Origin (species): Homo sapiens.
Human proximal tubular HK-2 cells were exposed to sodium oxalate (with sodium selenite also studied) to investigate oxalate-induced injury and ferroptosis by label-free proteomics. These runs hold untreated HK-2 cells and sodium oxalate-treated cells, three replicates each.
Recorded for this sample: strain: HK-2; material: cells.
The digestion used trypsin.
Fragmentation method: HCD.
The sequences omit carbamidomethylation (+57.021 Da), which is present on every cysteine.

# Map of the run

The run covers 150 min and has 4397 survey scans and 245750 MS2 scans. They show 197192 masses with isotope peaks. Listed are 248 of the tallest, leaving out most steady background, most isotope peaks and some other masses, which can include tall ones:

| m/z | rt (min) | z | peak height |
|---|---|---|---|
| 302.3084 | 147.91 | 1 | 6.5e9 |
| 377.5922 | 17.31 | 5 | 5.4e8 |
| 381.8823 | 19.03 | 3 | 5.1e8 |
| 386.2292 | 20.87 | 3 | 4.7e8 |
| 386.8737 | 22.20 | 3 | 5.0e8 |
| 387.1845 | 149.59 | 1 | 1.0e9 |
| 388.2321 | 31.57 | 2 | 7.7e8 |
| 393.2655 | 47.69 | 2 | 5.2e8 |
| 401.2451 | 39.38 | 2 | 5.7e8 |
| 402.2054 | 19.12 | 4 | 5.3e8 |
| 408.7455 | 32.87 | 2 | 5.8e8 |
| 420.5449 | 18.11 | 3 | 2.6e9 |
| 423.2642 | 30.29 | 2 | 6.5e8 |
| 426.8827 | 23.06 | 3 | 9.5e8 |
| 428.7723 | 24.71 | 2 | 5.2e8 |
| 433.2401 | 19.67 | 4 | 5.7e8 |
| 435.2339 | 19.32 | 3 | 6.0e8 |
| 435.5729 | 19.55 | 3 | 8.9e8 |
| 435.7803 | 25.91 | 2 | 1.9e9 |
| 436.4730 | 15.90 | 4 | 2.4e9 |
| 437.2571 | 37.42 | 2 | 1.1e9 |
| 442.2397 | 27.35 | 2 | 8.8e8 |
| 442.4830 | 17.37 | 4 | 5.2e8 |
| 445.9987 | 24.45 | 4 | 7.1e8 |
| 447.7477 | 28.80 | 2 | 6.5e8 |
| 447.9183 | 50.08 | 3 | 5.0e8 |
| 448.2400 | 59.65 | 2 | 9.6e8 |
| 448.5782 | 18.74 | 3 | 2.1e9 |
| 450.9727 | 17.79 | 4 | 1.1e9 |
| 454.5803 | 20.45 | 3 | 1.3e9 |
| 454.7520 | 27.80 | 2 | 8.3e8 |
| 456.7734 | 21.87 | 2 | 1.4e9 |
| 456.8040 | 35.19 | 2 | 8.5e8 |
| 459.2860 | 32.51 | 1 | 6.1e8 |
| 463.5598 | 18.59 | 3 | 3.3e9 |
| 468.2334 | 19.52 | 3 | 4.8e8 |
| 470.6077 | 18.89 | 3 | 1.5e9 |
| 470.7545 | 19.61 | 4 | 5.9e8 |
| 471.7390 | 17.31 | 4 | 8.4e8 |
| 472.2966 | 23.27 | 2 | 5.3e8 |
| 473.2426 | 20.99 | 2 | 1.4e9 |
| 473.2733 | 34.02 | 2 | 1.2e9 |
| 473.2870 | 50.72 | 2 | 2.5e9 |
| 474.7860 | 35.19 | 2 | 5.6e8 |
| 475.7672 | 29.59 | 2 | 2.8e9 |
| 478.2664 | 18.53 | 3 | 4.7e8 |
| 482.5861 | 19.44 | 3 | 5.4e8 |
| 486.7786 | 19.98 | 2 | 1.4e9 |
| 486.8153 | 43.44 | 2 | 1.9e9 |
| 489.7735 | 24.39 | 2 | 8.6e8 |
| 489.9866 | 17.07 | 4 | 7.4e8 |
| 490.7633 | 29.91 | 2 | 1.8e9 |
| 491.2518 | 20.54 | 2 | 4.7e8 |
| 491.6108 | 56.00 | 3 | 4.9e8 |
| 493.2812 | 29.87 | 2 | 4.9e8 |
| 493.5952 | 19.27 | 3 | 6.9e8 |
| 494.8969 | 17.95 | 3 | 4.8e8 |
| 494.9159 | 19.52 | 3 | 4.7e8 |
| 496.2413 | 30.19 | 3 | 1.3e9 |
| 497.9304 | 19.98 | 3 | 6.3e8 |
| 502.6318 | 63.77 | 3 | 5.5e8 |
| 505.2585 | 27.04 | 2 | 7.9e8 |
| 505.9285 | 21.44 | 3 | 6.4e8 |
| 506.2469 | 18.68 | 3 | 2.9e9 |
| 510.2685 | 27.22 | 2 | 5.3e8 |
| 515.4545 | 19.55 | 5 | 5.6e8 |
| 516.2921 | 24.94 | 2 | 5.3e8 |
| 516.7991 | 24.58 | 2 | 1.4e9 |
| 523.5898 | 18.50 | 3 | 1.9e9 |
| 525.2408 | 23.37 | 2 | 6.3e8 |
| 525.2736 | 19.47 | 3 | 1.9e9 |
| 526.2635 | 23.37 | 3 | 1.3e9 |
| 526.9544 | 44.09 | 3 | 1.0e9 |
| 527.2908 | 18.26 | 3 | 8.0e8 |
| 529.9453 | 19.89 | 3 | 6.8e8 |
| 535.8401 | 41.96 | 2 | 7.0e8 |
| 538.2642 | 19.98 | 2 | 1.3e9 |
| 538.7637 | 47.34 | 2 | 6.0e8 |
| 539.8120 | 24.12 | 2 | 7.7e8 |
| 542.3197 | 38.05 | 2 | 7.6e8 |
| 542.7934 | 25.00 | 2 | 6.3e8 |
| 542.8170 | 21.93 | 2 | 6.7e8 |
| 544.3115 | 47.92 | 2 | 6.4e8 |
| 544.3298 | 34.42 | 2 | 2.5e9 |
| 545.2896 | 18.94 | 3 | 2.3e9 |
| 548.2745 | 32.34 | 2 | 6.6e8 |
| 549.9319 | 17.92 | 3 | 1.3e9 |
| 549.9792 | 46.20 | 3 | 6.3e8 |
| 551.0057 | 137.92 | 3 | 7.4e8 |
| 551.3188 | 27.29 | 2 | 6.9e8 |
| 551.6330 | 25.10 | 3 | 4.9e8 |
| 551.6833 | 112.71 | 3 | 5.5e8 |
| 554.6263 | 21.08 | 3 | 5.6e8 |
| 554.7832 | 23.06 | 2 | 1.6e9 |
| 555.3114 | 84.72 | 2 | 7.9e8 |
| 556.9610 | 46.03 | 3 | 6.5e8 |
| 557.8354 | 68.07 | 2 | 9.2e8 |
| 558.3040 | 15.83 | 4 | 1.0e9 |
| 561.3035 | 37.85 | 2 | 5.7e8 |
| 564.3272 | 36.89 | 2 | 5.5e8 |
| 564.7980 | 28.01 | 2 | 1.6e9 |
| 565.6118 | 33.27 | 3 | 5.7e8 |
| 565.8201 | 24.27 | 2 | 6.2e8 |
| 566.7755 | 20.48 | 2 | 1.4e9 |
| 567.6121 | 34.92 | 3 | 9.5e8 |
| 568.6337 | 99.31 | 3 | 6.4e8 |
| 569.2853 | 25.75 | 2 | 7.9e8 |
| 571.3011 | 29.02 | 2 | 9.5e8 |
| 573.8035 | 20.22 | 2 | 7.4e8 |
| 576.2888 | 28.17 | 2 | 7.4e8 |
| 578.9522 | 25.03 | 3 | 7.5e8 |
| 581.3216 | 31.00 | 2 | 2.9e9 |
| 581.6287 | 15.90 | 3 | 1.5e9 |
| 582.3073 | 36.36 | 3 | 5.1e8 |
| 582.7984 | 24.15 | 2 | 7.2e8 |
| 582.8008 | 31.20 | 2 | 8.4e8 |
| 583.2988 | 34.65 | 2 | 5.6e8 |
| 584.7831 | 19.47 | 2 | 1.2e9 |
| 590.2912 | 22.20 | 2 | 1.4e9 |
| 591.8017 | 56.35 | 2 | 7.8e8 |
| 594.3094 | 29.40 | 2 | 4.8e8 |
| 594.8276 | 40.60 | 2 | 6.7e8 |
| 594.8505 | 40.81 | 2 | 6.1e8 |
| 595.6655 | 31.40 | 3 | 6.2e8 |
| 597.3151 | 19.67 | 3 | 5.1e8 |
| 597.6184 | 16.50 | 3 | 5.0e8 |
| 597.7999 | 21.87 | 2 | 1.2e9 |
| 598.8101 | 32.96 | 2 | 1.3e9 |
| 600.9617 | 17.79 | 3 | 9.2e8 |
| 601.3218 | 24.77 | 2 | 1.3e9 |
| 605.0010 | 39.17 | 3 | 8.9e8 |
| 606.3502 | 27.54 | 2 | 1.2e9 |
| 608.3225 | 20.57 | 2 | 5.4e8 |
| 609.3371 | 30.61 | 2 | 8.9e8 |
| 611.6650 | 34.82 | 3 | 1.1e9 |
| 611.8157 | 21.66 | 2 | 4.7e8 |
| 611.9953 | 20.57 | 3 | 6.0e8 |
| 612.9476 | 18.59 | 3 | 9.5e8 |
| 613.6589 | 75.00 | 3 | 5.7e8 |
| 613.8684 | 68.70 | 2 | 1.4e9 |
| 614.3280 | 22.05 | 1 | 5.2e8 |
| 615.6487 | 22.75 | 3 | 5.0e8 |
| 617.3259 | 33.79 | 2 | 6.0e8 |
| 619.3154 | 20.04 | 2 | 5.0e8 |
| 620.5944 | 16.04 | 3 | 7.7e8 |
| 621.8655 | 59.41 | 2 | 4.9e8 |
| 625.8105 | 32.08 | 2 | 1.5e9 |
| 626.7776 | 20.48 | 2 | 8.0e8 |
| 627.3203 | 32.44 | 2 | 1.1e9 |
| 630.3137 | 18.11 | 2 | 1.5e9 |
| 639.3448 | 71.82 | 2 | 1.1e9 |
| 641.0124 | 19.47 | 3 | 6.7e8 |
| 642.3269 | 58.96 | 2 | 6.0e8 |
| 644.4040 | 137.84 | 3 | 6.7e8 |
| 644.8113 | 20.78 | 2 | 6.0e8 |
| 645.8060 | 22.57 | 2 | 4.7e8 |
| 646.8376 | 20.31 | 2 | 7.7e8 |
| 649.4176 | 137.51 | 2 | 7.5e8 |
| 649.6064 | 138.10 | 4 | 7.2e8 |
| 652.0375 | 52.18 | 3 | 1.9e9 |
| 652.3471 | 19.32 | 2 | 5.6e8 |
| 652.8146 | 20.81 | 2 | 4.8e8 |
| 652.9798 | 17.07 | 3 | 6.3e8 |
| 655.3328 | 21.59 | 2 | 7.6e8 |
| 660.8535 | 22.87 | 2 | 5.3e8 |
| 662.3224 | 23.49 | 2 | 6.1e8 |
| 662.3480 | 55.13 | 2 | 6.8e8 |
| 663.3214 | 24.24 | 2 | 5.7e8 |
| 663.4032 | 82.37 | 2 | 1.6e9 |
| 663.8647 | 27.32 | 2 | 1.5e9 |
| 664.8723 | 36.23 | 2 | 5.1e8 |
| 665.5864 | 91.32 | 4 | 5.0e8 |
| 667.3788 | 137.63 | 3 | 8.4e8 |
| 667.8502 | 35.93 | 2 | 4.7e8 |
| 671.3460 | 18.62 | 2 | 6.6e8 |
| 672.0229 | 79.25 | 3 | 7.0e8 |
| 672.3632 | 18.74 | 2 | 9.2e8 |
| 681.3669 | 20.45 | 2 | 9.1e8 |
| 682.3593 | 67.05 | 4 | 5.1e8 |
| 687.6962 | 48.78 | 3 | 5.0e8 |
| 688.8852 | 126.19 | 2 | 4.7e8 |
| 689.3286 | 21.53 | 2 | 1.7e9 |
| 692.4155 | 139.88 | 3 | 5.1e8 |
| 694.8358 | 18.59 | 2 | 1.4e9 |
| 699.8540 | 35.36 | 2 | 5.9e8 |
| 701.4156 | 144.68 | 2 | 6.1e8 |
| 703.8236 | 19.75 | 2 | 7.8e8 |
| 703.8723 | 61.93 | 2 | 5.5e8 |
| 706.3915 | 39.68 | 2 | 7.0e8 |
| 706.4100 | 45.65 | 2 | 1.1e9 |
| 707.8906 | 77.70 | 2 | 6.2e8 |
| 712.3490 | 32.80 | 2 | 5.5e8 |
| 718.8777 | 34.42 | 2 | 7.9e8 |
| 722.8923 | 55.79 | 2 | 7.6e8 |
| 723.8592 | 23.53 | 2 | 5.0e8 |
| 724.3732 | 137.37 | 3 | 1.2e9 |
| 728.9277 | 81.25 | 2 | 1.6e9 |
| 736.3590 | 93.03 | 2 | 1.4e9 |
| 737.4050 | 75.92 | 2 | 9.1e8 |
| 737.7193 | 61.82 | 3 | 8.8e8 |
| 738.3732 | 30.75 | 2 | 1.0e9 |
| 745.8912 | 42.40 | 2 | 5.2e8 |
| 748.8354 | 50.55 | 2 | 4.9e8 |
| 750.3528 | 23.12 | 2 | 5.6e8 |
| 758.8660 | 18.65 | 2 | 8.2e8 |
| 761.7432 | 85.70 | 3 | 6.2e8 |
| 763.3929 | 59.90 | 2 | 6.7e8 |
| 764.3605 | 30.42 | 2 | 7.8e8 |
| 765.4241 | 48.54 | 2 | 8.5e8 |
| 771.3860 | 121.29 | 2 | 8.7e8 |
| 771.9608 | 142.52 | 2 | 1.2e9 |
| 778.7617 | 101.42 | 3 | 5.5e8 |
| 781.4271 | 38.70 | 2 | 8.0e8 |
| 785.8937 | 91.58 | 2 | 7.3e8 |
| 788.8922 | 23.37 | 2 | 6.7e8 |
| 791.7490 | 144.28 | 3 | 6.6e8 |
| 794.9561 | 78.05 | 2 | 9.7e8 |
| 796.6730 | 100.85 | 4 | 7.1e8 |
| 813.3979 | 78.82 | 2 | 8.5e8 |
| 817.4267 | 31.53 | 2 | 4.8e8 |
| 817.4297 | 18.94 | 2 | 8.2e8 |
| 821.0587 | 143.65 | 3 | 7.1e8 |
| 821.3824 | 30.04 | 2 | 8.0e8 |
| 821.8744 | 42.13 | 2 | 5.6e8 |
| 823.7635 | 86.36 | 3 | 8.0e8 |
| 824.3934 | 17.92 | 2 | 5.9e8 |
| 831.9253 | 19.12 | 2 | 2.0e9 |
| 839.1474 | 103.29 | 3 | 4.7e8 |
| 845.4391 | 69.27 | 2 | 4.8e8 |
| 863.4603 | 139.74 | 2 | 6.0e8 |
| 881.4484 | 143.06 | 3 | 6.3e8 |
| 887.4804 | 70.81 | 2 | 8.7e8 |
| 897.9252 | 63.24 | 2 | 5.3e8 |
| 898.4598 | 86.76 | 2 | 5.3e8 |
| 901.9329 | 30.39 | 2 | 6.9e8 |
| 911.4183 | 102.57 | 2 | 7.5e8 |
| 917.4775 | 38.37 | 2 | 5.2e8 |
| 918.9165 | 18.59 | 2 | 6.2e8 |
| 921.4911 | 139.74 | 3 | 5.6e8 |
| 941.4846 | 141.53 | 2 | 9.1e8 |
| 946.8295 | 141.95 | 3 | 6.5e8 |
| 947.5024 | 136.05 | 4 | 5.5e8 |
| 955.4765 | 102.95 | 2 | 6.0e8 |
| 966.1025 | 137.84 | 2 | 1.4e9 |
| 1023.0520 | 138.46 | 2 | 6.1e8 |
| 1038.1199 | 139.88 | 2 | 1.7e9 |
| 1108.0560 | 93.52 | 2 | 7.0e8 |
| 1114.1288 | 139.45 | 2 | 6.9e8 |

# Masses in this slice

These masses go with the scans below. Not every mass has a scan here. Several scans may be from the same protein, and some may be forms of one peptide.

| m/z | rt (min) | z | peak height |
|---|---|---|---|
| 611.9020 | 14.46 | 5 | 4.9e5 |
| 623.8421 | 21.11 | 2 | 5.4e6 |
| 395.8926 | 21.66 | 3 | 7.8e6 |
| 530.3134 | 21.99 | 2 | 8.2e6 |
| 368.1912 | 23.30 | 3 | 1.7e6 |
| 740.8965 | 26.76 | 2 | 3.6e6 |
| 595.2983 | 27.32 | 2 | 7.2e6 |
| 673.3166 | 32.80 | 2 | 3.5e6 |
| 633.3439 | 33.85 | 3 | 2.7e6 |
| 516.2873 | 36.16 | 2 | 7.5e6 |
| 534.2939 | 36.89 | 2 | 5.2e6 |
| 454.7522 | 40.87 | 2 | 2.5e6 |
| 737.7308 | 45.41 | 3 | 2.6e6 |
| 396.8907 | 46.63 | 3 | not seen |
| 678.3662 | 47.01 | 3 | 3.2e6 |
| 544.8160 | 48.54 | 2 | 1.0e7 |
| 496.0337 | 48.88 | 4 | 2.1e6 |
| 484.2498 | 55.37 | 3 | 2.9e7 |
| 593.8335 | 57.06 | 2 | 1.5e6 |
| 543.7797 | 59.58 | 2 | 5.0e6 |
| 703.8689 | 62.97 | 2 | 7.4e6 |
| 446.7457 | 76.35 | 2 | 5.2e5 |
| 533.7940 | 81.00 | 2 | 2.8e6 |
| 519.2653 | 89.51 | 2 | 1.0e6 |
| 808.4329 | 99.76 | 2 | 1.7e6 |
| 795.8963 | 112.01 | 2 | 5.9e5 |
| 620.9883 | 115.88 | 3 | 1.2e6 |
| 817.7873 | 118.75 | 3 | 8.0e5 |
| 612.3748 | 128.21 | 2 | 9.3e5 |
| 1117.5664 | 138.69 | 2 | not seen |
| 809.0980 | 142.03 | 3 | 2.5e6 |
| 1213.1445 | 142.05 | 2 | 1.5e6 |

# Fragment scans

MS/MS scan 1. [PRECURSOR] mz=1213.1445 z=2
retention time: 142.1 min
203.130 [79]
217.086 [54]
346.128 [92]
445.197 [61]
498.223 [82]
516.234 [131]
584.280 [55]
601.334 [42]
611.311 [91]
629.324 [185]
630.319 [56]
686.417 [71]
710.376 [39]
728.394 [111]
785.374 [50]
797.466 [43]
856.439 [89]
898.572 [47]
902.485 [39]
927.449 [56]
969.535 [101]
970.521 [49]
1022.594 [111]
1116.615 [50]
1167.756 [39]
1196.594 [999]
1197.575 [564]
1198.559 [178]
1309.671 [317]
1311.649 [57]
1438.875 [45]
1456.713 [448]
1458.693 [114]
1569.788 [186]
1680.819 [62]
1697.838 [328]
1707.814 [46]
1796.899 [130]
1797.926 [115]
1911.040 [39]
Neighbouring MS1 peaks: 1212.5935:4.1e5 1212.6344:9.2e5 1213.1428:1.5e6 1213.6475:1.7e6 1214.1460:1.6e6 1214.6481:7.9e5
Ions assigned: y6 at 785.374; y8 at 927.449; y11 at 1196.594; y12 at 1309.671; y13 at 1456.713; y14 at 1569.788; y15 at 1697.838; b2 at 217.086; b3 at 346.128; b4 at 445.197; b5 at 516.234; b6 at 629.324; b7 at 728.394; b8 at 856.439; b9 at 969.535; b10 at 1116.615; y15-NH3 at 1680.819; b5-H2O at 498.223; b6-H2O at 611.311; b7-H2O at 710.376
Peptide call: SEEVALVQLFLPTAAAYTCVSR, firm, 99%

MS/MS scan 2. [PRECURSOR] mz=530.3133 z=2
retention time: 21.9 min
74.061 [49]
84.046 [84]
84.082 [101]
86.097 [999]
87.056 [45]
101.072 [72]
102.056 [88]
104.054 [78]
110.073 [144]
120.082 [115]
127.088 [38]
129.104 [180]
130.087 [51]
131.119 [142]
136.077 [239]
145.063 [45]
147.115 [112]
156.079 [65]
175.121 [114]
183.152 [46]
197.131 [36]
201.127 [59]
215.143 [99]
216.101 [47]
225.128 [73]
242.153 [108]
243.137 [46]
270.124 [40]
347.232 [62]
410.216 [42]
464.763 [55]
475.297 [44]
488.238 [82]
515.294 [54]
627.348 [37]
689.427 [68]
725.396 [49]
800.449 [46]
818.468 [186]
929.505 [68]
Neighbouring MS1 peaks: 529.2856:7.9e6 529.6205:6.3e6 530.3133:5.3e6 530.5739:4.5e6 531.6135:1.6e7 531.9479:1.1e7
Ions assigned: y1 at 147.115; y3 at 347.232; y4 at 475.297; y6 at 689.427; y7 at 818.468; b2 at 242.153; y1-H2O at 129.104; y1-NH3 at 130.087; y7-H2O at 800.449; y8-NH3 at 929.505; y8-H2O^2+ at 464.763; b2-NH3 at 225.128; internal TI-H2O at 197.131; internal SL at 201.127; internal TI at 215.143; internal QS at 216.101; imm T at 74.061; imm E-H2O at 84.046; imm K-NH3 at 84.082; imm L/I at 86.097; imm Q at 101.072; imm E at 102.056
Peptide call: LQETIQSLK, firm, 99%

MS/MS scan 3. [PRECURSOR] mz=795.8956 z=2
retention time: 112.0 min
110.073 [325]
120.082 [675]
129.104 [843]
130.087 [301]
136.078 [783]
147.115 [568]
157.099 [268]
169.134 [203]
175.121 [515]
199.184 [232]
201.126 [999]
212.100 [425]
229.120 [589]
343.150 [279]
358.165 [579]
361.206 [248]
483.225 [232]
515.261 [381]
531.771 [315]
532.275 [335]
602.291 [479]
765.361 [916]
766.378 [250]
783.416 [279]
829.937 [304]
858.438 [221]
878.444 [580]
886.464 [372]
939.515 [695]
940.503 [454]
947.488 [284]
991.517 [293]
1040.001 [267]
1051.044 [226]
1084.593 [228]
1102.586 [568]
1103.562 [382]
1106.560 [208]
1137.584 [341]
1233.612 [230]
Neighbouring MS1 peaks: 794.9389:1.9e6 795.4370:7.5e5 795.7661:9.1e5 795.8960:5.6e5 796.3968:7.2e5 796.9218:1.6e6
Ions assigned: y1 at 175.121; y6 at 783.416; y8 at 939.515; y9 at 1102.586; y10 at 1233.612; b2 at 229.120; b3 at 358.165; y6-NH3 at 766.378; a2 at 201.126; imm F at 120.082; imm Y at 136.078
Peptide call: DLEMYGVNYFAIR, firm, 99%

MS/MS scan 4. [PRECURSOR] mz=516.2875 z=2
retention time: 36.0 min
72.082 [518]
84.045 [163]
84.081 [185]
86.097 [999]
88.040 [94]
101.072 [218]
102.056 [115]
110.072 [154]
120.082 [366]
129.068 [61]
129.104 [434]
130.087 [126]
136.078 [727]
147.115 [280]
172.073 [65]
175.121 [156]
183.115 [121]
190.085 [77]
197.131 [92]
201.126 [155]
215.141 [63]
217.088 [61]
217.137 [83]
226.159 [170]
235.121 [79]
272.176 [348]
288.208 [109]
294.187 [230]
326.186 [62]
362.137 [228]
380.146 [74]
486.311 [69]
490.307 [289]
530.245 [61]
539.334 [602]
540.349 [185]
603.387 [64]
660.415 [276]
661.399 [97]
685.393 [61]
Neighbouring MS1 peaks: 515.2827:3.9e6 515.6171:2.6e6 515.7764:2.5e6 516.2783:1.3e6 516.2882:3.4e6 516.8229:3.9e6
Ions assigned: y1 at 147.115; y2 at 294.187; y4 at 490.307; y5 at 603.387; y1-H2O at 129.104; y1-NH3 at 130.087; a1 at 88.040; imm V at 72.082; imm Q-NH3 at 84.045; imm K-NH3 at 84.081; imm L/I at 86.097; imm Q at 101.072; imm F at 120.082
Peptide call: DGQQIPVFK, firm, 99%

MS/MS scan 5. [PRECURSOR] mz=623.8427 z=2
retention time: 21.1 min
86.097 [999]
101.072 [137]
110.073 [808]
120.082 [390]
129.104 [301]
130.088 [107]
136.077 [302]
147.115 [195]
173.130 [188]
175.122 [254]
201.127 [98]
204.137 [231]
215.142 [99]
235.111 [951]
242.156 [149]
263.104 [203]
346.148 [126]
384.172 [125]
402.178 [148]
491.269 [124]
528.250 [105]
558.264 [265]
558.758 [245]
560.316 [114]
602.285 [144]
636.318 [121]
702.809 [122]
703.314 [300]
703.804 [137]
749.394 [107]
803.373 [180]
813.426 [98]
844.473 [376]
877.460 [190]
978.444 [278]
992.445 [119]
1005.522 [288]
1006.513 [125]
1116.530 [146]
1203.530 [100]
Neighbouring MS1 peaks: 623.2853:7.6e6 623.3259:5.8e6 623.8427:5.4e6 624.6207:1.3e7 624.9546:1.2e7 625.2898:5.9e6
Ions assigned: y1 at 175.122; y5 at 636.318; y6 at 749.394; y7 at 877.460; y8 at 1005.522; b2 at 242.156; imm L/I at 86.097; imm Q at 101.072
Peptide call: IQQQLTCSLR, good, 90%

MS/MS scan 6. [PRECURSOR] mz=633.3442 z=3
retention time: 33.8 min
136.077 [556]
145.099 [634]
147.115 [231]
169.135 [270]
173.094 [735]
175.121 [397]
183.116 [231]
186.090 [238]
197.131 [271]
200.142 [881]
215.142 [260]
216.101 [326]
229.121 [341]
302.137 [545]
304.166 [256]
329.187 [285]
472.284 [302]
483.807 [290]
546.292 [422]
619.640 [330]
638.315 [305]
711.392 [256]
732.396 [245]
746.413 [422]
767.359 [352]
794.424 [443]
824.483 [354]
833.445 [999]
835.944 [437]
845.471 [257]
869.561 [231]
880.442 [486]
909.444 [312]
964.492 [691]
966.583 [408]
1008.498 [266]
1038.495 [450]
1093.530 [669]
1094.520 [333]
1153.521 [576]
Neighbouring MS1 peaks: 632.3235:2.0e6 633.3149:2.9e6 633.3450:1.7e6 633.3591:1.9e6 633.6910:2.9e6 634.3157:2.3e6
Ions assigned: y1 at 147.115; y4 at 472.284; y14^2+ at 835.944; a2 at 200.142; imm Y at 136.077
Peptide call: NISYSDKEFTIKPLDK, tentative, 60%

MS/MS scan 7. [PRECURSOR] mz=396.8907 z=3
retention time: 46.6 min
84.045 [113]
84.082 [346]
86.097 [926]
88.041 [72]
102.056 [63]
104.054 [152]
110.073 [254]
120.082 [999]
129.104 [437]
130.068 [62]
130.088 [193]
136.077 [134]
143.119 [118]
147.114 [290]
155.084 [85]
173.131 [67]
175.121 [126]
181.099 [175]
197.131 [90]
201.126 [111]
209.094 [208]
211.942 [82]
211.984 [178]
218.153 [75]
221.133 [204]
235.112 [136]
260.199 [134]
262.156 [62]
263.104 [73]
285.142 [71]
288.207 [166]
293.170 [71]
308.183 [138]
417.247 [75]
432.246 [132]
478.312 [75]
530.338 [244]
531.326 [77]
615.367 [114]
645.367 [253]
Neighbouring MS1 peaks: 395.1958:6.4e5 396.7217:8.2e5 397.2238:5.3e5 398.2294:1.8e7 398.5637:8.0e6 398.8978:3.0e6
Ions assigned: y1 at 147.114; y2 at 218.153; y4 at 478.312; y5 at 615.367; y5^2+ at 308.183; y7^2+ at 432.246; y1-H2O at 129.104; y1-NH3 at 130.088; y2-NH3 at 201.126; b2-H2O at 209.094; a1 at 102.056; internal PV at 197.131; imm E-H2O at 84.045; imm K-NH3 at 84.082; imm L/I at 86.097; imm H at 110.073; imm F at 120.082
Peptide call: EPVTFHFLAK, firm, 99%

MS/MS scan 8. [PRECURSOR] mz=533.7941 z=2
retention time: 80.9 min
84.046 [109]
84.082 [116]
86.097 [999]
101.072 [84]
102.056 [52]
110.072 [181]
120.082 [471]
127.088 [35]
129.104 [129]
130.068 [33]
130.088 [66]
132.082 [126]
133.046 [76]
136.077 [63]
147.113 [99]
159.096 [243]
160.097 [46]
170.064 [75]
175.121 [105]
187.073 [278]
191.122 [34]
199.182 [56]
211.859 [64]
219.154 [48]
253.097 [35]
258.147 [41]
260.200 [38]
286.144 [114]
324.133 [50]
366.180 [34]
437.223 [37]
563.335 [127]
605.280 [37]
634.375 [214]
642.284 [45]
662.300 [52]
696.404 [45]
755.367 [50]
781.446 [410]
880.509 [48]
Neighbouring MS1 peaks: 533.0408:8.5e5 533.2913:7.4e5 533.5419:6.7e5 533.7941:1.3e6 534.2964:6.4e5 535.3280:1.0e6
Ions assigned: y1 at 175.121; y4 at 563.335; y5 at 634.375; y6 at 781.446; y7 at 880.509; b2 at 187.073; b3 at 286.144; a3 at 258.147; imm Q-NH3 at 84.046; imm L/I at 86.097; imm Q at 101.072; imm F at 120.082
Peptide call: DAVFAFQLR, firm, 99%

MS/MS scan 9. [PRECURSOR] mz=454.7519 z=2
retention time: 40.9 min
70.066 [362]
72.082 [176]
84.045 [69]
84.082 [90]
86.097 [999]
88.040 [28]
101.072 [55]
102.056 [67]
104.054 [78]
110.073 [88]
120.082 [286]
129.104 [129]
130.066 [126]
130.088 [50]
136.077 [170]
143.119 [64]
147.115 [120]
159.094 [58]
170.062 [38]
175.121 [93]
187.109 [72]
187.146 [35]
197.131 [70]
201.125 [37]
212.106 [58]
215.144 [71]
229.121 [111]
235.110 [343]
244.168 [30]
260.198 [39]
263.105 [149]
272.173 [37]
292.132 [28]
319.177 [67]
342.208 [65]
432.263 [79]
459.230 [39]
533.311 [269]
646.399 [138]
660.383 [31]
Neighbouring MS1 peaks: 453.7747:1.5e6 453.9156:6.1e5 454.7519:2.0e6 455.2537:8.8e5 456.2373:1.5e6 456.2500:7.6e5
Ions assigned: y1 at 175.121; y3 at 319.177; y4 at 432.263; y5 at 533.311; y6 at 646.399; b2 at 263.105; b4-H2O at 459.230; a1 at 88.040; a2 at 235.110; internal IT-CO at 187.146; internal IT-H2O at 197.131; internal IT at 215.144; imm L/I at 86.097; imm F at 120.082
Peptide call: DFITIGSR, firm, 99%

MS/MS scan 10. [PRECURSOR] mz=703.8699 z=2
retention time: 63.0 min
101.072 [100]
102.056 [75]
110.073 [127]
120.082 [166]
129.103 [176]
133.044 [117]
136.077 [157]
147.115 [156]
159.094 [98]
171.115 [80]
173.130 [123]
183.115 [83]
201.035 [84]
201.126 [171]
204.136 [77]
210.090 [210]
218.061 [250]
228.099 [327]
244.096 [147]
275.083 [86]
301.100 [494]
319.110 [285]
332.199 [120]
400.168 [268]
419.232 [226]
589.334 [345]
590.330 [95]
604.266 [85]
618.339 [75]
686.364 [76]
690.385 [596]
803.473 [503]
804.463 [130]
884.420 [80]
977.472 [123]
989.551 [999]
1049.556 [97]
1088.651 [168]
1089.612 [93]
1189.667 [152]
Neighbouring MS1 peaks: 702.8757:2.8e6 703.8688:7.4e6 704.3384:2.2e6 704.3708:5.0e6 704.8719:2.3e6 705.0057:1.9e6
Ions assigned: y1 at 147.115; y2 at 204.136; y4 at 332.199; y5 at 419.232; y7 at 589.334; y8 at 690.385; y9 at 803.473; y10 at 989.551; y12 at 1189.667; b2 at 218.061; b3 at 319.110; b5 at 604.266; y1-H2O at 129.103; b3-H2O at 301.100; b4-H2O at 400.168; internal GL at 171.115; internal TV-CO at 173.130; internal TV-H2O at 183.115; internal TV at 201.126; imm C(cam) at 133.044; imm W at 159.094
Peptide call: GCTVWLTGLSGAGK, firm, 99%

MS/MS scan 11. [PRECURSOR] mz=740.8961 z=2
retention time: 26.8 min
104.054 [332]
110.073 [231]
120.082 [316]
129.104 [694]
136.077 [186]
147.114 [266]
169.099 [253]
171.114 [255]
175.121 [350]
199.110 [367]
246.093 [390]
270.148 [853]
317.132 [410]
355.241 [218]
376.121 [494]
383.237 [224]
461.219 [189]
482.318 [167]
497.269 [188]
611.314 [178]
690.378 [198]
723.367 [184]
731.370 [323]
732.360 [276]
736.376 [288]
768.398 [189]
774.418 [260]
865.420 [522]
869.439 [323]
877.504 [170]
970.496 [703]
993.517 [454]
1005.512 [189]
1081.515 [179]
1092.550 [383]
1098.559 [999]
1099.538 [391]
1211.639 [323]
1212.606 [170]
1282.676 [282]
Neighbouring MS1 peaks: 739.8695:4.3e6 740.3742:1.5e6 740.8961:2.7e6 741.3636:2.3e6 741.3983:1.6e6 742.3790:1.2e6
Ions assigned: y1 at 175.121; y6 at 768.398; y7 at 869.439; y8 at 970.496; y9 at 1098.559; y10 at 1211.639; y11 at 1282.676; b2 at 199.110; b3 at 270.148; b4 at 383.237; a2 at 171.114; a4 at 355.241; imm Y at 136.077
Peptide call: TPAIQTTSTLYER, firm, 99%

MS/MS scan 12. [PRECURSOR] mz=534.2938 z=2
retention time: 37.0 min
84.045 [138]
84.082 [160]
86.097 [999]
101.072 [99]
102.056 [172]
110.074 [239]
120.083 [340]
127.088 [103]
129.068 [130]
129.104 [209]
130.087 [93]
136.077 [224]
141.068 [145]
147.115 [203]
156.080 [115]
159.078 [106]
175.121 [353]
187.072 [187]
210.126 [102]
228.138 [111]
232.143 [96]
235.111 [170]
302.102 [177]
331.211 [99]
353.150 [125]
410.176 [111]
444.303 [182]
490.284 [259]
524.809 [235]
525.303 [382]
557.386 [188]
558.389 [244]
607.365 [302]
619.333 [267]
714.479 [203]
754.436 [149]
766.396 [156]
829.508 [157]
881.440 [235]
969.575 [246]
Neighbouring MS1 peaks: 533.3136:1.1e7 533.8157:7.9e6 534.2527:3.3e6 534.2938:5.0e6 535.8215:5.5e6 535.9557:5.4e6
Ions assigned: y1 at 175.121; y2 at 232.143; y3 at 331.211; y4 at 444.303; y5 at 607.365; y6 at 754.436; b2 at 129.068; a2 at 101.072; imm L/I at 86.097; imm F at 120.083; imm Y at 136.077
Peptide call: AGANFYIVGR, firm, 99%

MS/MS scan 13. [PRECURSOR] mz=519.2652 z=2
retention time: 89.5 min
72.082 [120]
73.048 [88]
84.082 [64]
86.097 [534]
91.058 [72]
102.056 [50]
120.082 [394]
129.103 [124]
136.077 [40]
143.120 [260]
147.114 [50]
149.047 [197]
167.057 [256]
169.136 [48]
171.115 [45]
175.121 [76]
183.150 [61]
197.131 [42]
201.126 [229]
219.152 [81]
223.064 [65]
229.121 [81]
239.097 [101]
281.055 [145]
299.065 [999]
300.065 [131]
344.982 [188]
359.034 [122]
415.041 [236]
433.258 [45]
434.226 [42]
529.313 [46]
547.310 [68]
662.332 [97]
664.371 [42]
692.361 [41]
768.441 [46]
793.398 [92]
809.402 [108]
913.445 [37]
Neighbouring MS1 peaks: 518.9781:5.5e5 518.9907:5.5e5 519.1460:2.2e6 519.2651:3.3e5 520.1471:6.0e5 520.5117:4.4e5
Ions assigned: y1 at 175.121; y3 at 434.226; y4 at 547.310; y5 at 662.332; y6 at 809.402; b2 at 229.121; a2 at 201.126; imm V at 72.082; imm L/I at 86.097; imm F at 120.082
Peptide call: DLFDLVCR, firm, 99%

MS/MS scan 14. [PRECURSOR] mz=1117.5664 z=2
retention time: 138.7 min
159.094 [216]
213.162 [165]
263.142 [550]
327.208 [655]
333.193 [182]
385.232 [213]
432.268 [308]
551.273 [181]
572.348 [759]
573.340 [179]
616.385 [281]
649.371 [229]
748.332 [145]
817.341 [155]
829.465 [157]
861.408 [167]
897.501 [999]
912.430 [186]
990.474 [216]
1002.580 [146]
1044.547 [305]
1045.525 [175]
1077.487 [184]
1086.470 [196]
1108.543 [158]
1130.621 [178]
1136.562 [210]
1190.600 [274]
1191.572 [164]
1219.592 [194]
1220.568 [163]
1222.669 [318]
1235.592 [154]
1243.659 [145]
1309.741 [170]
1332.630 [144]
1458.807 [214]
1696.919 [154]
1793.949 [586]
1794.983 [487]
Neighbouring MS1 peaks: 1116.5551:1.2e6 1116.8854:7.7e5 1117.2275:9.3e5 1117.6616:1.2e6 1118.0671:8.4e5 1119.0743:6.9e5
Ions assigned: y2 at 333.193; y9 at 1044.547; b7 at 817.341; b9 at 1077.487; p-H2O^2+ at 1108.543; imm W at 159.094
Peptide call: DGFWSHSIFLPADTVVEWK, tentative, 60%

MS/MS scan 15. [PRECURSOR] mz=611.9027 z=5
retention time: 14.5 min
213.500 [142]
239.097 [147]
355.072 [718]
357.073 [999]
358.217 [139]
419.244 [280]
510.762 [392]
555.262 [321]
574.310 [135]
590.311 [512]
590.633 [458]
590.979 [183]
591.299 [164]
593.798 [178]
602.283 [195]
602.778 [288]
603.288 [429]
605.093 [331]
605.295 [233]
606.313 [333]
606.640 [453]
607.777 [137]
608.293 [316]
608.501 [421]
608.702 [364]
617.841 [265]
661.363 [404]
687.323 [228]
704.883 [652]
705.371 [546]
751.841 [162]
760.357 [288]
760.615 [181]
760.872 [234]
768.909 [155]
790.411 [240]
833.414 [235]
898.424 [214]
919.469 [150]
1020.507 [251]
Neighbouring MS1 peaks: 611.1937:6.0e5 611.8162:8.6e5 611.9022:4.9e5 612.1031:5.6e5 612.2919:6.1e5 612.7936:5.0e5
Ions assigned: y3 at 419.244; y5 at 661.363; y6 at 790.411; y7 at 919.469; y12^2+ at 687.323; p-H2O^5+ at 608.293
Peptide call: IFVALFDYDPVSMSPNPDAGEEELPFR, tentative, 60%

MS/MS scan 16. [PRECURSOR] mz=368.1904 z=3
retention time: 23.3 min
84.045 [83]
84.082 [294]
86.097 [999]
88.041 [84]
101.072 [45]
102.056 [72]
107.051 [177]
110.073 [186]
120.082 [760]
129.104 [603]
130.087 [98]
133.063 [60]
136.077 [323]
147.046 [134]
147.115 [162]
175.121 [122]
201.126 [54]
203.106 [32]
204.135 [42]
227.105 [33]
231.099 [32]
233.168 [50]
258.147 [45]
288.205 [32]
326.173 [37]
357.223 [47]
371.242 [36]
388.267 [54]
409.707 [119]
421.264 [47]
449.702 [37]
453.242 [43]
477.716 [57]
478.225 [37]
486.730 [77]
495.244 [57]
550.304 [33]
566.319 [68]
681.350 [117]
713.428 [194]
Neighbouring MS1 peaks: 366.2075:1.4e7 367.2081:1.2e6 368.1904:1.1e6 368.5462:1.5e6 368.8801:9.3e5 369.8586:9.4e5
Ions assigned: y1 at 175.121; y4 at 566.319; y5 at 681.350; y6^2+ at 409.707; y8^2+ at 495.244; y8-NH3^2+ at 486.730; imm L/I at 86.097; imm D at 88.041; imm H at 110.073; imm F at 120.082
Peptide call: IGNHDLFMR, fair, 75%

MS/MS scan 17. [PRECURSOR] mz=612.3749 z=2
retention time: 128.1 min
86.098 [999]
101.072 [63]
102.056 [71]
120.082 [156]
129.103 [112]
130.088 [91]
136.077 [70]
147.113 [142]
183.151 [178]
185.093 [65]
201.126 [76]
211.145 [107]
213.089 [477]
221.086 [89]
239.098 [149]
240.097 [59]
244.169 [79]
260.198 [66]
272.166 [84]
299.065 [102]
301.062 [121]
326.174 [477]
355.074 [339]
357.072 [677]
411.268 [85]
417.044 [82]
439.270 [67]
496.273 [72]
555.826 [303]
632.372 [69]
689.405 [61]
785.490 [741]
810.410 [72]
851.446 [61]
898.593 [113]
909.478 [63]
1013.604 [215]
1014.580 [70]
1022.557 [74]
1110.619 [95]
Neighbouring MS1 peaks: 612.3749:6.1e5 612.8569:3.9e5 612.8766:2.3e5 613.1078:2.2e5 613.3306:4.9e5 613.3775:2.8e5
Ions assigned: y1 at 147.113; y2 at 260.198; y7 at 785.490; y9 at 1013.604; y10 at 1110.619; y10^2+ at 555.826; b2 at 211.145; b3 at 326.174; b8 at 851.446; y1-H2O at 129.103; y1-NH3 at 130.088; a2 at 183.151; internal PD-CO at 185.093; internal LS at 201.126; internal PD at 213.089; imm L/I at 86.098
Peptide call: LPDLPLSDILK, firm, 99%

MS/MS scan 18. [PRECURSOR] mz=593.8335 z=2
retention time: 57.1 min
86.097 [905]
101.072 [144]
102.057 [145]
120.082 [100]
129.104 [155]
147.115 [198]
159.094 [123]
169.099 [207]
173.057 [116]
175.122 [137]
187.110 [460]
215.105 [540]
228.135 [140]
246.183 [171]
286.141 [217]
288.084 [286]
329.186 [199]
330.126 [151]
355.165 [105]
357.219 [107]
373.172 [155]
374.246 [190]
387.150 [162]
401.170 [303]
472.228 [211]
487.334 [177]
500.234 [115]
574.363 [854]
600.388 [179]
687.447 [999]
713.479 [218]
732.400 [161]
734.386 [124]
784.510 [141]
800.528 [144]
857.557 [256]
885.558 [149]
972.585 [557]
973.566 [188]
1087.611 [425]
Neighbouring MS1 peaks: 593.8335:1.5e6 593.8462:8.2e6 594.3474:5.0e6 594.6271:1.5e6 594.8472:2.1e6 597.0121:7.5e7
Ions assigned: y1 at 175.122; y5 at 600.388; y6 at 713.479; y7 at 784.510; y8 at 885.558; b2 at 173.057; imm L/I at 86.097; imm Q at 101.072; imm E at 102.057
Peptide call: DGETALQLAIR, good, 95%

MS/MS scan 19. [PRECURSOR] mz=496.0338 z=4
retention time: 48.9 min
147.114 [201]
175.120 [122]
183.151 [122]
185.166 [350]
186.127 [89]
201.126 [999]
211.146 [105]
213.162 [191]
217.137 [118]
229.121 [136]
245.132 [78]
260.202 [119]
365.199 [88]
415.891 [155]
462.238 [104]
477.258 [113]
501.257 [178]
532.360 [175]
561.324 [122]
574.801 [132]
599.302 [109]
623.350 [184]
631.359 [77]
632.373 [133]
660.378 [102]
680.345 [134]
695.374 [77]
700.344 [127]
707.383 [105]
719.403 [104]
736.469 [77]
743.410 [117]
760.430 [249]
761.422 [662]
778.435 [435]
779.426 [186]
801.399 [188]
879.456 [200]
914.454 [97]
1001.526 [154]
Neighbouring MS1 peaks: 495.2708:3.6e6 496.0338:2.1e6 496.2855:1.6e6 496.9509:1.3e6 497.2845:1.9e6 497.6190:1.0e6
Ions assigned: y1 at 175.120; y4 at 462.238; y5 at 599.302; y6 at 700.344; y7 at 801.399; y8 at 914.454; y9 at 1001.526; y9^2+ at 501.257; y10^2+ at 574.801; y13^2+ at 680.345; y18^3+ at 623.350; b8 at 736.469; b15^2+ at 760.430; b13-H2O^2+ at 632.373
Peptide call: IGKPLLGGPFSLTTHTGER, firm, 99%

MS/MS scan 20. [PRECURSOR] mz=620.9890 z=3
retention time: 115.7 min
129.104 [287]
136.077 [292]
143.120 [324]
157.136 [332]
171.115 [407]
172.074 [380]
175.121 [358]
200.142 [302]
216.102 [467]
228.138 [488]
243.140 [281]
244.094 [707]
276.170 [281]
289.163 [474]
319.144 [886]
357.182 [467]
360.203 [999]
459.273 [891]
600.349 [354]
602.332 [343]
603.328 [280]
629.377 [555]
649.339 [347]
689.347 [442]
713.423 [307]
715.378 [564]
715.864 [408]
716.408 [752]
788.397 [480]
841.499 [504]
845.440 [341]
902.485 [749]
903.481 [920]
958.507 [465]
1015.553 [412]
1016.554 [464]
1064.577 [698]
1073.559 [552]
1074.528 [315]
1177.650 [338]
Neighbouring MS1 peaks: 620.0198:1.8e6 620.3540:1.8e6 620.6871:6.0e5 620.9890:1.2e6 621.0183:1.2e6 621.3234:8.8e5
Ions assigned: y1 at 175.121; y2 at 276.170; y5 at 689.347; y8 at 958.507; y12^2+ at 715.378; y14^2+ at 845.440; b2 at 172.074; b3 at 319.144; b7 at 788.397; b10 at 1073.559; y11-NH3^2+ at 649.339; internal IDQ at 357.182
Peptide call: NGFIDQIDGIVHFETR, good, 90%

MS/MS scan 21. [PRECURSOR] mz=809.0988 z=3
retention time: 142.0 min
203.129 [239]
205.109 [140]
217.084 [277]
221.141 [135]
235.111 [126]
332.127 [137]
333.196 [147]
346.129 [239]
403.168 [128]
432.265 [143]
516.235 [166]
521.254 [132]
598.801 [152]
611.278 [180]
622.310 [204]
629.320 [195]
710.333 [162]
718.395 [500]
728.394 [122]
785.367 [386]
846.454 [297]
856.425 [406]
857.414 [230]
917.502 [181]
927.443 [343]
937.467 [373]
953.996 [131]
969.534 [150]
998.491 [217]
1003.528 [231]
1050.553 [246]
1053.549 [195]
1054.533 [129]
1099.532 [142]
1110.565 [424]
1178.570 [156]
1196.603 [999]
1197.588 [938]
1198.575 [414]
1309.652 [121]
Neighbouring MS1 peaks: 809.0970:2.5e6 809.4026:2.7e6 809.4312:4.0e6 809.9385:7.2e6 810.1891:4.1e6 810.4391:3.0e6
The same neutral mass as scan 1, in a different charge state and at about the same time. The peaks in common include scan 1's b3, b5, b6, b7, b9, y6, y8 and y12.
Ions assigned: y4 at 521.254; y5 at 622.310; y6 at 785.367; y8 at 927.443; y9 at 998.491; y10 at 1099.532; y11^2+ at 598.801; y12 at 1309.652; b2 at 217.084; b3 at 346.129; b5 at 516.235; b6 at 629.320; b7 at 728.394; b9 at 969.534; y11-H2O at 1178.570
Peptide call: SEEVALVQLFLPTAAAYTCVSR, firm, 99%

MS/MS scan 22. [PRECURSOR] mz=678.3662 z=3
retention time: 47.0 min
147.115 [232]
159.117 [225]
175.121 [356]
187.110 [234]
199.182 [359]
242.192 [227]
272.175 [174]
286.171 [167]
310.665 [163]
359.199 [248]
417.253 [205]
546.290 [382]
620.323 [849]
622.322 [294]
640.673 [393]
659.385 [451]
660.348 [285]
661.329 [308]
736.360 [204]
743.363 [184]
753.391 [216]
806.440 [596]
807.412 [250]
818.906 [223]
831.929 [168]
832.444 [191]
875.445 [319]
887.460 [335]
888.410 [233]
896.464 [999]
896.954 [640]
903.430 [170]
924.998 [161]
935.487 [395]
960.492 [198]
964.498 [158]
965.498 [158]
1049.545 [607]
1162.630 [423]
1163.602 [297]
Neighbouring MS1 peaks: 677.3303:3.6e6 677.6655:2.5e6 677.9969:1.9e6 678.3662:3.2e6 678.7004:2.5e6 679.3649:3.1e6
Ions assigned: y1 at 175.121; y3 at 417.253; y4 at 546.290; y5 at 659.385; y6 at 806.440; y7 at 935.487; y8 at 1049.545; y9 at 1162.630; y13^2+ at 831.929; y14^2+ at 896.464; y15^2+ at 960.492; y15^3+ at 640.673; b2 at 242.192; b6 at 743.363; y14-H2O^2+ at 887.460
Peptide call: LKEENEKLNEFLELER, firm, 99%

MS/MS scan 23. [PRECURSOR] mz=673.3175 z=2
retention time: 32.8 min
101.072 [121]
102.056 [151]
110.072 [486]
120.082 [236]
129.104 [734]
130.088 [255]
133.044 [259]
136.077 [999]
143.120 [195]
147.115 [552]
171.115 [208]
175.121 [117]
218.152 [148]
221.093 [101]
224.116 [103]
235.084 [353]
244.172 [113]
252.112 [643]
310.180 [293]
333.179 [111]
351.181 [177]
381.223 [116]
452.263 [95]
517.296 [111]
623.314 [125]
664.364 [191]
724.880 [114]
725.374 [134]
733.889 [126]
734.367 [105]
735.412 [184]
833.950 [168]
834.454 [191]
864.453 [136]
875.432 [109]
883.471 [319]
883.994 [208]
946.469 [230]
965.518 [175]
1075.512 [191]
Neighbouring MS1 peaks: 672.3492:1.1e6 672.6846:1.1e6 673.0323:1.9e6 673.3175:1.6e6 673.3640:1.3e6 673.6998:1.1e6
Ions assigned: y1 at 147.115; y2 at 218.152; y3 at 333.179; y5 at 517.296; y6 at 664.364; y7 at 735.412; y8 at 864.453; y9 at 965.518; b2 at 221.093; y1-H2O at 129.104; y1-NH3 at 130.088; imm E at 102.056; imm F at 120.082; imm C(cam) at 133.044; imm Y at 136.077
Peptide call: YGCTEAFLADAK, firm, 99%

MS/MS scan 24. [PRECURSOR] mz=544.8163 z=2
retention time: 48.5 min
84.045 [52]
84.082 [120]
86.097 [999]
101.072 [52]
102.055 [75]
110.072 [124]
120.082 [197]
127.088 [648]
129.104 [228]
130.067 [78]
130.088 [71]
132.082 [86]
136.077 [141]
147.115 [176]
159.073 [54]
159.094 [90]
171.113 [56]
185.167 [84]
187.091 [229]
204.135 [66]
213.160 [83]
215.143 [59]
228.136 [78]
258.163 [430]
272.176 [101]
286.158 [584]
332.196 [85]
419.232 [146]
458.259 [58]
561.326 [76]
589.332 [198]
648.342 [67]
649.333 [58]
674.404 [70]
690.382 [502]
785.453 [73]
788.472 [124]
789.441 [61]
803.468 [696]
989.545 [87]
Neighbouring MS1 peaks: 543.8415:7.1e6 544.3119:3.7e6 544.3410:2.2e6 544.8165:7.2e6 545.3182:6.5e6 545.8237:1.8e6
Against scan 10, this peptide measures about 318.11 Da lighter. The peaks in common include scan 10's y1, y2, y4, y5, y7, y8, y9 and y10. Shifted by that mass: that scan's b5 to 286.158 (b2 here).
Ions assigned: y1 at 147.115; y2 at 204.135; y4 at 332.196; y5 at 419.232; y7 at 589.332; y8 at 690.382; y9 at 803.468; y10 at 989.545; b2 at 286.158; y1-H2O at 129.104; y1-NH3 at 130.088; y9-H2O at 785.453; a2 at 258.163; internal GL at 171.113; imm K-NH3 at 84.082; imm L/I at 86.097; imm W at 159.094
Peptide call: VWLTGLSGAGK, firm, 99%

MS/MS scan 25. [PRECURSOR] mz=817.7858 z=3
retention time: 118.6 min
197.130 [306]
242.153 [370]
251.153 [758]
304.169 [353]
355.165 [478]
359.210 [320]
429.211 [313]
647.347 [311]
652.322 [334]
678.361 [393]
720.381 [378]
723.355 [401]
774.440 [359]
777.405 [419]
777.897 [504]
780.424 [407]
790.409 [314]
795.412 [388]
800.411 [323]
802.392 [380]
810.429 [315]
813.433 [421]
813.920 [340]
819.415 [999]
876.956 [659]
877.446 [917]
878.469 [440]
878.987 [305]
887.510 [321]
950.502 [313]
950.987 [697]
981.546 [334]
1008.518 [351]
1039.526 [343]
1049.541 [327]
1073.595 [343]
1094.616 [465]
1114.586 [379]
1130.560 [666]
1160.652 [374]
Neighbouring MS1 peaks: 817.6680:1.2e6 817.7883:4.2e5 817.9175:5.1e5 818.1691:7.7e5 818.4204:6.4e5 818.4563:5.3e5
Ions assigned: y6 at 774.440; y7 at 887.510; y10 at 1160.652; b2 at 251.153; b6 at 720.381; b9 at 1049.541
Peptide call: LHNNQLISELESSVIKLEEQK, good, 90%

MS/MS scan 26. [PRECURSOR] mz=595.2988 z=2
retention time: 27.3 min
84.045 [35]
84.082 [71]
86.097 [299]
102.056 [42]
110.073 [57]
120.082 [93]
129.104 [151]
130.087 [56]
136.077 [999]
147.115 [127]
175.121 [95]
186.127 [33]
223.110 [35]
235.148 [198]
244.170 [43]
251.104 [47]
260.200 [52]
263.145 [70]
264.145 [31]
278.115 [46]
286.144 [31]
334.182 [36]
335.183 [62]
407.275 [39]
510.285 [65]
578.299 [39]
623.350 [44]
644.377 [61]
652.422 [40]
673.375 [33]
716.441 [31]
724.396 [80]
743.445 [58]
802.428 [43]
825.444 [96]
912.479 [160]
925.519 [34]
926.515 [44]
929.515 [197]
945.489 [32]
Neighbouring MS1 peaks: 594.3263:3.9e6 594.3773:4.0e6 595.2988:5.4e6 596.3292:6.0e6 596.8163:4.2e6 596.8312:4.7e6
Ions assigned: y1 at 147.115; y2 at 260.200; y3 at 407.275; y5 at 623.350; y6 at 724.396; y7 at 825.444; y8 at 912.479; b3 at 278.115; y1-H2O at 129.104; y1-NH3 at 130.087; internal YS-CO at 223.110; internal YS at 251.104; imm K-NH3 at 84.082; imm L/I at 86.097; imm F at 120.082; imm Y at 136.077
Peptide call: GGYSTTTDFIK, firm, 99%

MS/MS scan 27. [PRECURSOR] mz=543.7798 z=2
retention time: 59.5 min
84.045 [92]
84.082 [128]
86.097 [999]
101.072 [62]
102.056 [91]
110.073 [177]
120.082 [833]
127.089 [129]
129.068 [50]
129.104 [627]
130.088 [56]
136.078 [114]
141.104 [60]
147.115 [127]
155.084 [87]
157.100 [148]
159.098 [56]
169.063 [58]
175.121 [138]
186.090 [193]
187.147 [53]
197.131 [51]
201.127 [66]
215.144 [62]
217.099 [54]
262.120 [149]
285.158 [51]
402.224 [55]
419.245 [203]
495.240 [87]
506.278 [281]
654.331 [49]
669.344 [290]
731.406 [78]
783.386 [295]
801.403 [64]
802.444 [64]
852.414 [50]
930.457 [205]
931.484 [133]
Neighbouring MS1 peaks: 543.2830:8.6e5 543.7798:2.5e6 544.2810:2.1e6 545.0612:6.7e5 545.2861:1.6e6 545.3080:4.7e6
Ions assigned: y1 at 175.121; y3 at 419.245; y4 at 506.278; y5 at 669.344; y6 at 783.386; y7 at 930.457; b2 at 157.100; a2 at 129.104; internal FN at 262.120; imm F at 120.082; imm Y at 136.078
Peptide call: GVFNYSPFR, firm, 99%

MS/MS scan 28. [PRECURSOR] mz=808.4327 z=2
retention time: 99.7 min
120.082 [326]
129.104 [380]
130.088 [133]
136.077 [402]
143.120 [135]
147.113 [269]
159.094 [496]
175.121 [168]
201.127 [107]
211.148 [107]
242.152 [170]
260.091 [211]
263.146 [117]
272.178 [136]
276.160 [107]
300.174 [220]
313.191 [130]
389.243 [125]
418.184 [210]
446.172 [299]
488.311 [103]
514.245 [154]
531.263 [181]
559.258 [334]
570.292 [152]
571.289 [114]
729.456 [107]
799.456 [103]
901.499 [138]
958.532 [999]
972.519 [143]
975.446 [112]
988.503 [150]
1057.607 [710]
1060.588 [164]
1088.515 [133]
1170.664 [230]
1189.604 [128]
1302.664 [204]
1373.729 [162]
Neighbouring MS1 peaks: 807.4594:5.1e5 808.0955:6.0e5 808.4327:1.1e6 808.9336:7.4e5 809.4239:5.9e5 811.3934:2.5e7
Ions assigned: y1 at 147.113; y2 at 276.160; y3 at 389.243; y4 at 488.311; y6 at 729.456; y8 at 901.499; y9 at 958.532; y10 at 1057.607; y11 at 1170.664; b3 at 260.091; b4 at 446.172; b5 at 559.258; y1-H2O at 129.104; y1-NH3 at 130.088; a5 at 531.263; internal LQ at 242.152; internal WL-CO at 272.178; internal WL at 300.174; imm W at 159.094
Peptide call: SGDWLVGGDLQVLEK, firm, 99%

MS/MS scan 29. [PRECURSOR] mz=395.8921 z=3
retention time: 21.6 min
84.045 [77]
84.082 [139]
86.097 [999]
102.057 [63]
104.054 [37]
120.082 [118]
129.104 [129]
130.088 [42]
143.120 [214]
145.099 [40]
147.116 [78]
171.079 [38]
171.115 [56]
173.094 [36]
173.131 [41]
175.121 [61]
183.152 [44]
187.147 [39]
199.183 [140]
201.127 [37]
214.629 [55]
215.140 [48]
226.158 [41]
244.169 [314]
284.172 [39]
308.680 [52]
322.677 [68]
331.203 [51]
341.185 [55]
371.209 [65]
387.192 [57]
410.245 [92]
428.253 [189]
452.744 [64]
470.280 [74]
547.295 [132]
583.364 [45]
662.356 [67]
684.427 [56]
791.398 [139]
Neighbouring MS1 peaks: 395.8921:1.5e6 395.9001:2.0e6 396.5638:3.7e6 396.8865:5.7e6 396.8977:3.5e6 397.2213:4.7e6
Ions assigned: y1 at 147.116; y2 at 284.172; y3 at 371.209; y4 at 470.280; y5 at 583.364; y1-H2O at 129.104; y1-NH3 at 130.088; a1 at 102.057; imm E-H2O at 84.045; imm K-NH3 at 84.082; imm L/I at 86.097
Peptide call: ESIATTLVSHK, good, 85%

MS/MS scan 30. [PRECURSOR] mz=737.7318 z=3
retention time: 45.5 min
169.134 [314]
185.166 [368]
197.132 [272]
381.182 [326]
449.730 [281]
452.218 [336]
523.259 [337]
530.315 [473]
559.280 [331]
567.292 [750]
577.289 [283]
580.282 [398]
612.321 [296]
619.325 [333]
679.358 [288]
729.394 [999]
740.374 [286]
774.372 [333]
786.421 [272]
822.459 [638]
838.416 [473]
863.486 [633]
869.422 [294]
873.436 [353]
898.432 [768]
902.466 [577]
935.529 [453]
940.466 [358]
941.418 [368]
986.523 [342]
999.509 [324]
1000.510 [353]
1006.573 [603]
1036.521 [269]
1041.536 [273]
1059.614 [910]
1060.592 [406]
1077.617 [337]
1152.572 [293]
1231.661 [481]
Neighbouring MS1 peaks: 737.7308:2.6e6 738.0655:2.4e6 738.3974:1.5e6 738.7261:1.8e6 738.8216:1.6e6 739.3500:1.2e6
Ions assigned: y7 at 863.486; y9 at 1059.614; b5 at 580.282; b10 at 1152.572; a2 at 185.166
Peptide call: VLDHDVSKEEPVTFHFLAK, tentative, 60%

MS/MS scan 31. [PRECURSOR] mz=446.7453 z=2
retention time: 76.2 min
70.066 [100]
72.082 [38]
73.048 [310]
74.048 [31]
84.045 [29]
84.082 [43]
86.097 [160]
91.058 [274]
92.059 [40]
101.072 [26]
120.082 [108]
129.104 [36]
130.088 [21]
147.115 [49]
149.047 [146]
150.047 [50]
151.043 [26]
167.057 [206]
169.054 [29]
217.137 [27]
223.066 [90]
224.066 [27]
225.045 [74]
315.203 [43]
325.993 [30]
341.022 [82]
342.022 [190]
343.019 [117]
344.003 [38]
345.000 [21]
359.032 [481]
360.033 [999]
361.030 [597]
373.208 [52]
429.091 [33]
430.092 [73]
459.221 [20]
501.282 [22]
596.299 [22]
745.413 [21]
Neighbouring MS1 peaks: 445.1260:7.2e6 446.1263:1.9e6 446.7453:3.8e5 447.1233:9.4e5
Ions assigned: y1 at 147.115; y3 at 315.203; y4 at 501.282; y6 at 745.413; y6^2+ at 373.208; y1-H2O at 129.104; y1-NH3 at 130.088; a2 at 217.137; imm P at 70.066; imm K-NH3 at 84.082; imm F at 120.082
Peptide call: FPFWPAK, fair, 70%

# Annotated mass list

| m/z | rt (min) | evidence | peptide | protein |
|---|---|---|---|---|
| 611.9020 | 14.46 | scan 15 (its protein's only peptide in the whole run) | IFVALFDYDPVSMSPNPDAGEEELPFR (uncertain) | TSPOAP1, if the peptide is right (rests on one peptide) |
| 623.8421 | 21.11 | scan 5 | IQQQLTCSLR | SPECC1 |
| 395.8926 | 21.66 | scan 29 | ESIATTLVSHK | ANKFY1 |
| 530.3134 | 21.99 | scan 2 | LQETIQSLK | TMEM214 |
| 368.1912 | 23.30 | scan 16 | IGNHDLFMR (uncertain) | NF2, if the peptide is right |
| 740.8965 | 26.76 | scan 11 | TPAIQTTSTLYER | TMEM214 |
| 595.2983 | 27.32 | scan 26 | GGYSTTTDFIK | IDH3B |
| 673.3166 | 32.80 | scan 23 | YGCTEAFLADAK | ZMYND8 |
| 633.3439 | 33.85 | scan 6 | NISYSDKEFTIKPLDK (uncertain) | NF2, if the peptide is right |
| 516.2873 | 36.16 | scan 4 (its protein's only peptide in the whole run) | DGQQIPVFK | COA1 (rests on one peptide) |
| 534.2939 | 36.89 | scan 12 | AGANFYIVGR | PAPSS2 (or a close relative) |
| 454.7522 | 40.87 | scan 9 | DFITIGSR | AGK |
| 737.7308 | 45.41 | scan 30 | VLDHDVSKEEPVTFHFLAK (uncertain) | NF2, if the peptide is right |
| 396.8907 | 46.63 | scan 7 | EPVTFHFLAK | NF2 |
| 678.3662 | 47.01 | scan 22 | LKEENEKLNEFLELER | SPECC1 |
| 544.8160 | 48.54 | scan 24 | VWLTGLSGAGK | PAPSS2 (or a close relative) |
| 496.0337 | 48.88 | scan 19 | IGKPLLGGPFSLTTHTGER | SCO1 |
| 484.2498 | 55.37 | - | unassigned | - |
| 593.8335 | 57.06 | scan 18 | DGETALQLAIR | ANKFY1 |
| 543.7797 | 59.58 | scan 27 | GVFNYSPFR | ZMYND8 |
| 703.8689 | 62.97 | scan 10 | GCTVWLTGLSGAGK | PAPSS2 (or a close relative) |
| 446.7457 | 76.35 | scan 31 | FPFWPAK (uncertain) | ZMYND8, if the peptide is right |
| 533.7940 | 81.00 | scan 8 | DAVFAFQLR | PAPSS2 (or a close relative) |
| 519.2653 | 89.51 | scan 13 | DLFDLVCR | NF2 |
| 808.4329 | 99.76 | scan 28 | SGDWLVGGDLQVLEK | PAPSS2 |
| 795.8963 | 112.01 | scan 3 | DLEMYGVNYFAIR | NF2 |
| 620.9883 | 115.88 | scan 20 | NGFIDQIDGIVHFETR | COPS4 |
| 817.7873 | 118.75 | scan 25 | LHNNQLISELESSVIKLEEQK | SPECC1 |
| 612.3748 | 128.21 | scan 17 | LPDLPLSDILK | SPECC1 |
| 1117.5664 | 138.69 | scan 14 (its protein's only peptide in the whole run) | DGFWSHSIFLPADTVVEWK (uncertain) | STBD1, if the peptide is right (rests on one peptide) |
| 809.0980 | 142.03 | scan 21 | SEEVALVQLFLPTAAAYTCVSR | TCIRG1 |
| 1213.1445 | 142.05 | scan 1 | SEEVALVQLFLPTAAAYTCVSR | TCIRG1 |

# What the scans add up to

- Scans 2 and 11: 2 peptides of Transmembrane protein 214 (TMEM214, Q6NUQ4). These scans cover residues 50-62 and 436-444 of its 689 residues.
- Scans 3, 7 and 13: 3 peptides of Merlin (NF2, P35240). These scans cover residues 45-52, 90-99 and 213-225 of its 595 residues. Scans 6, 16 and 30 may belong here too.
- Scans 5, 17, 22 and 25: 4 peptides of Cytospin-B (SPECC1, Q5M775). These scans cover residues 487-496, 512-527, 680-700 and 887-897 of its 1068 residues.
- Scans 8, 10, 12, 24 and 28: 5 peptides of Bifunctional 3'-phosphoadenosine 5'-phosphosulfate synthase 2 (PAPSS2, O95340). These scans cover residues 42-55, 362-376, 403-411 and 503-512 of its 614 residues. 4 of the peptides could also come from a close relative.
- Scans 18 and 29: 2 peptides of Rabankyrin-5 (ANKFY1, Q9P2R3). These scans cover residues 269-279 and 654-664 of its 1169 residues.
- Scans 23 and 27: 2 peptides of MYND-type zinc finger-containing chromatin reader ZMYND8 (ZMYND8, Q9ULU4). These scans cover residues 207-218 and 358-366 of its 1186 residues. Scan 31 may belong here too.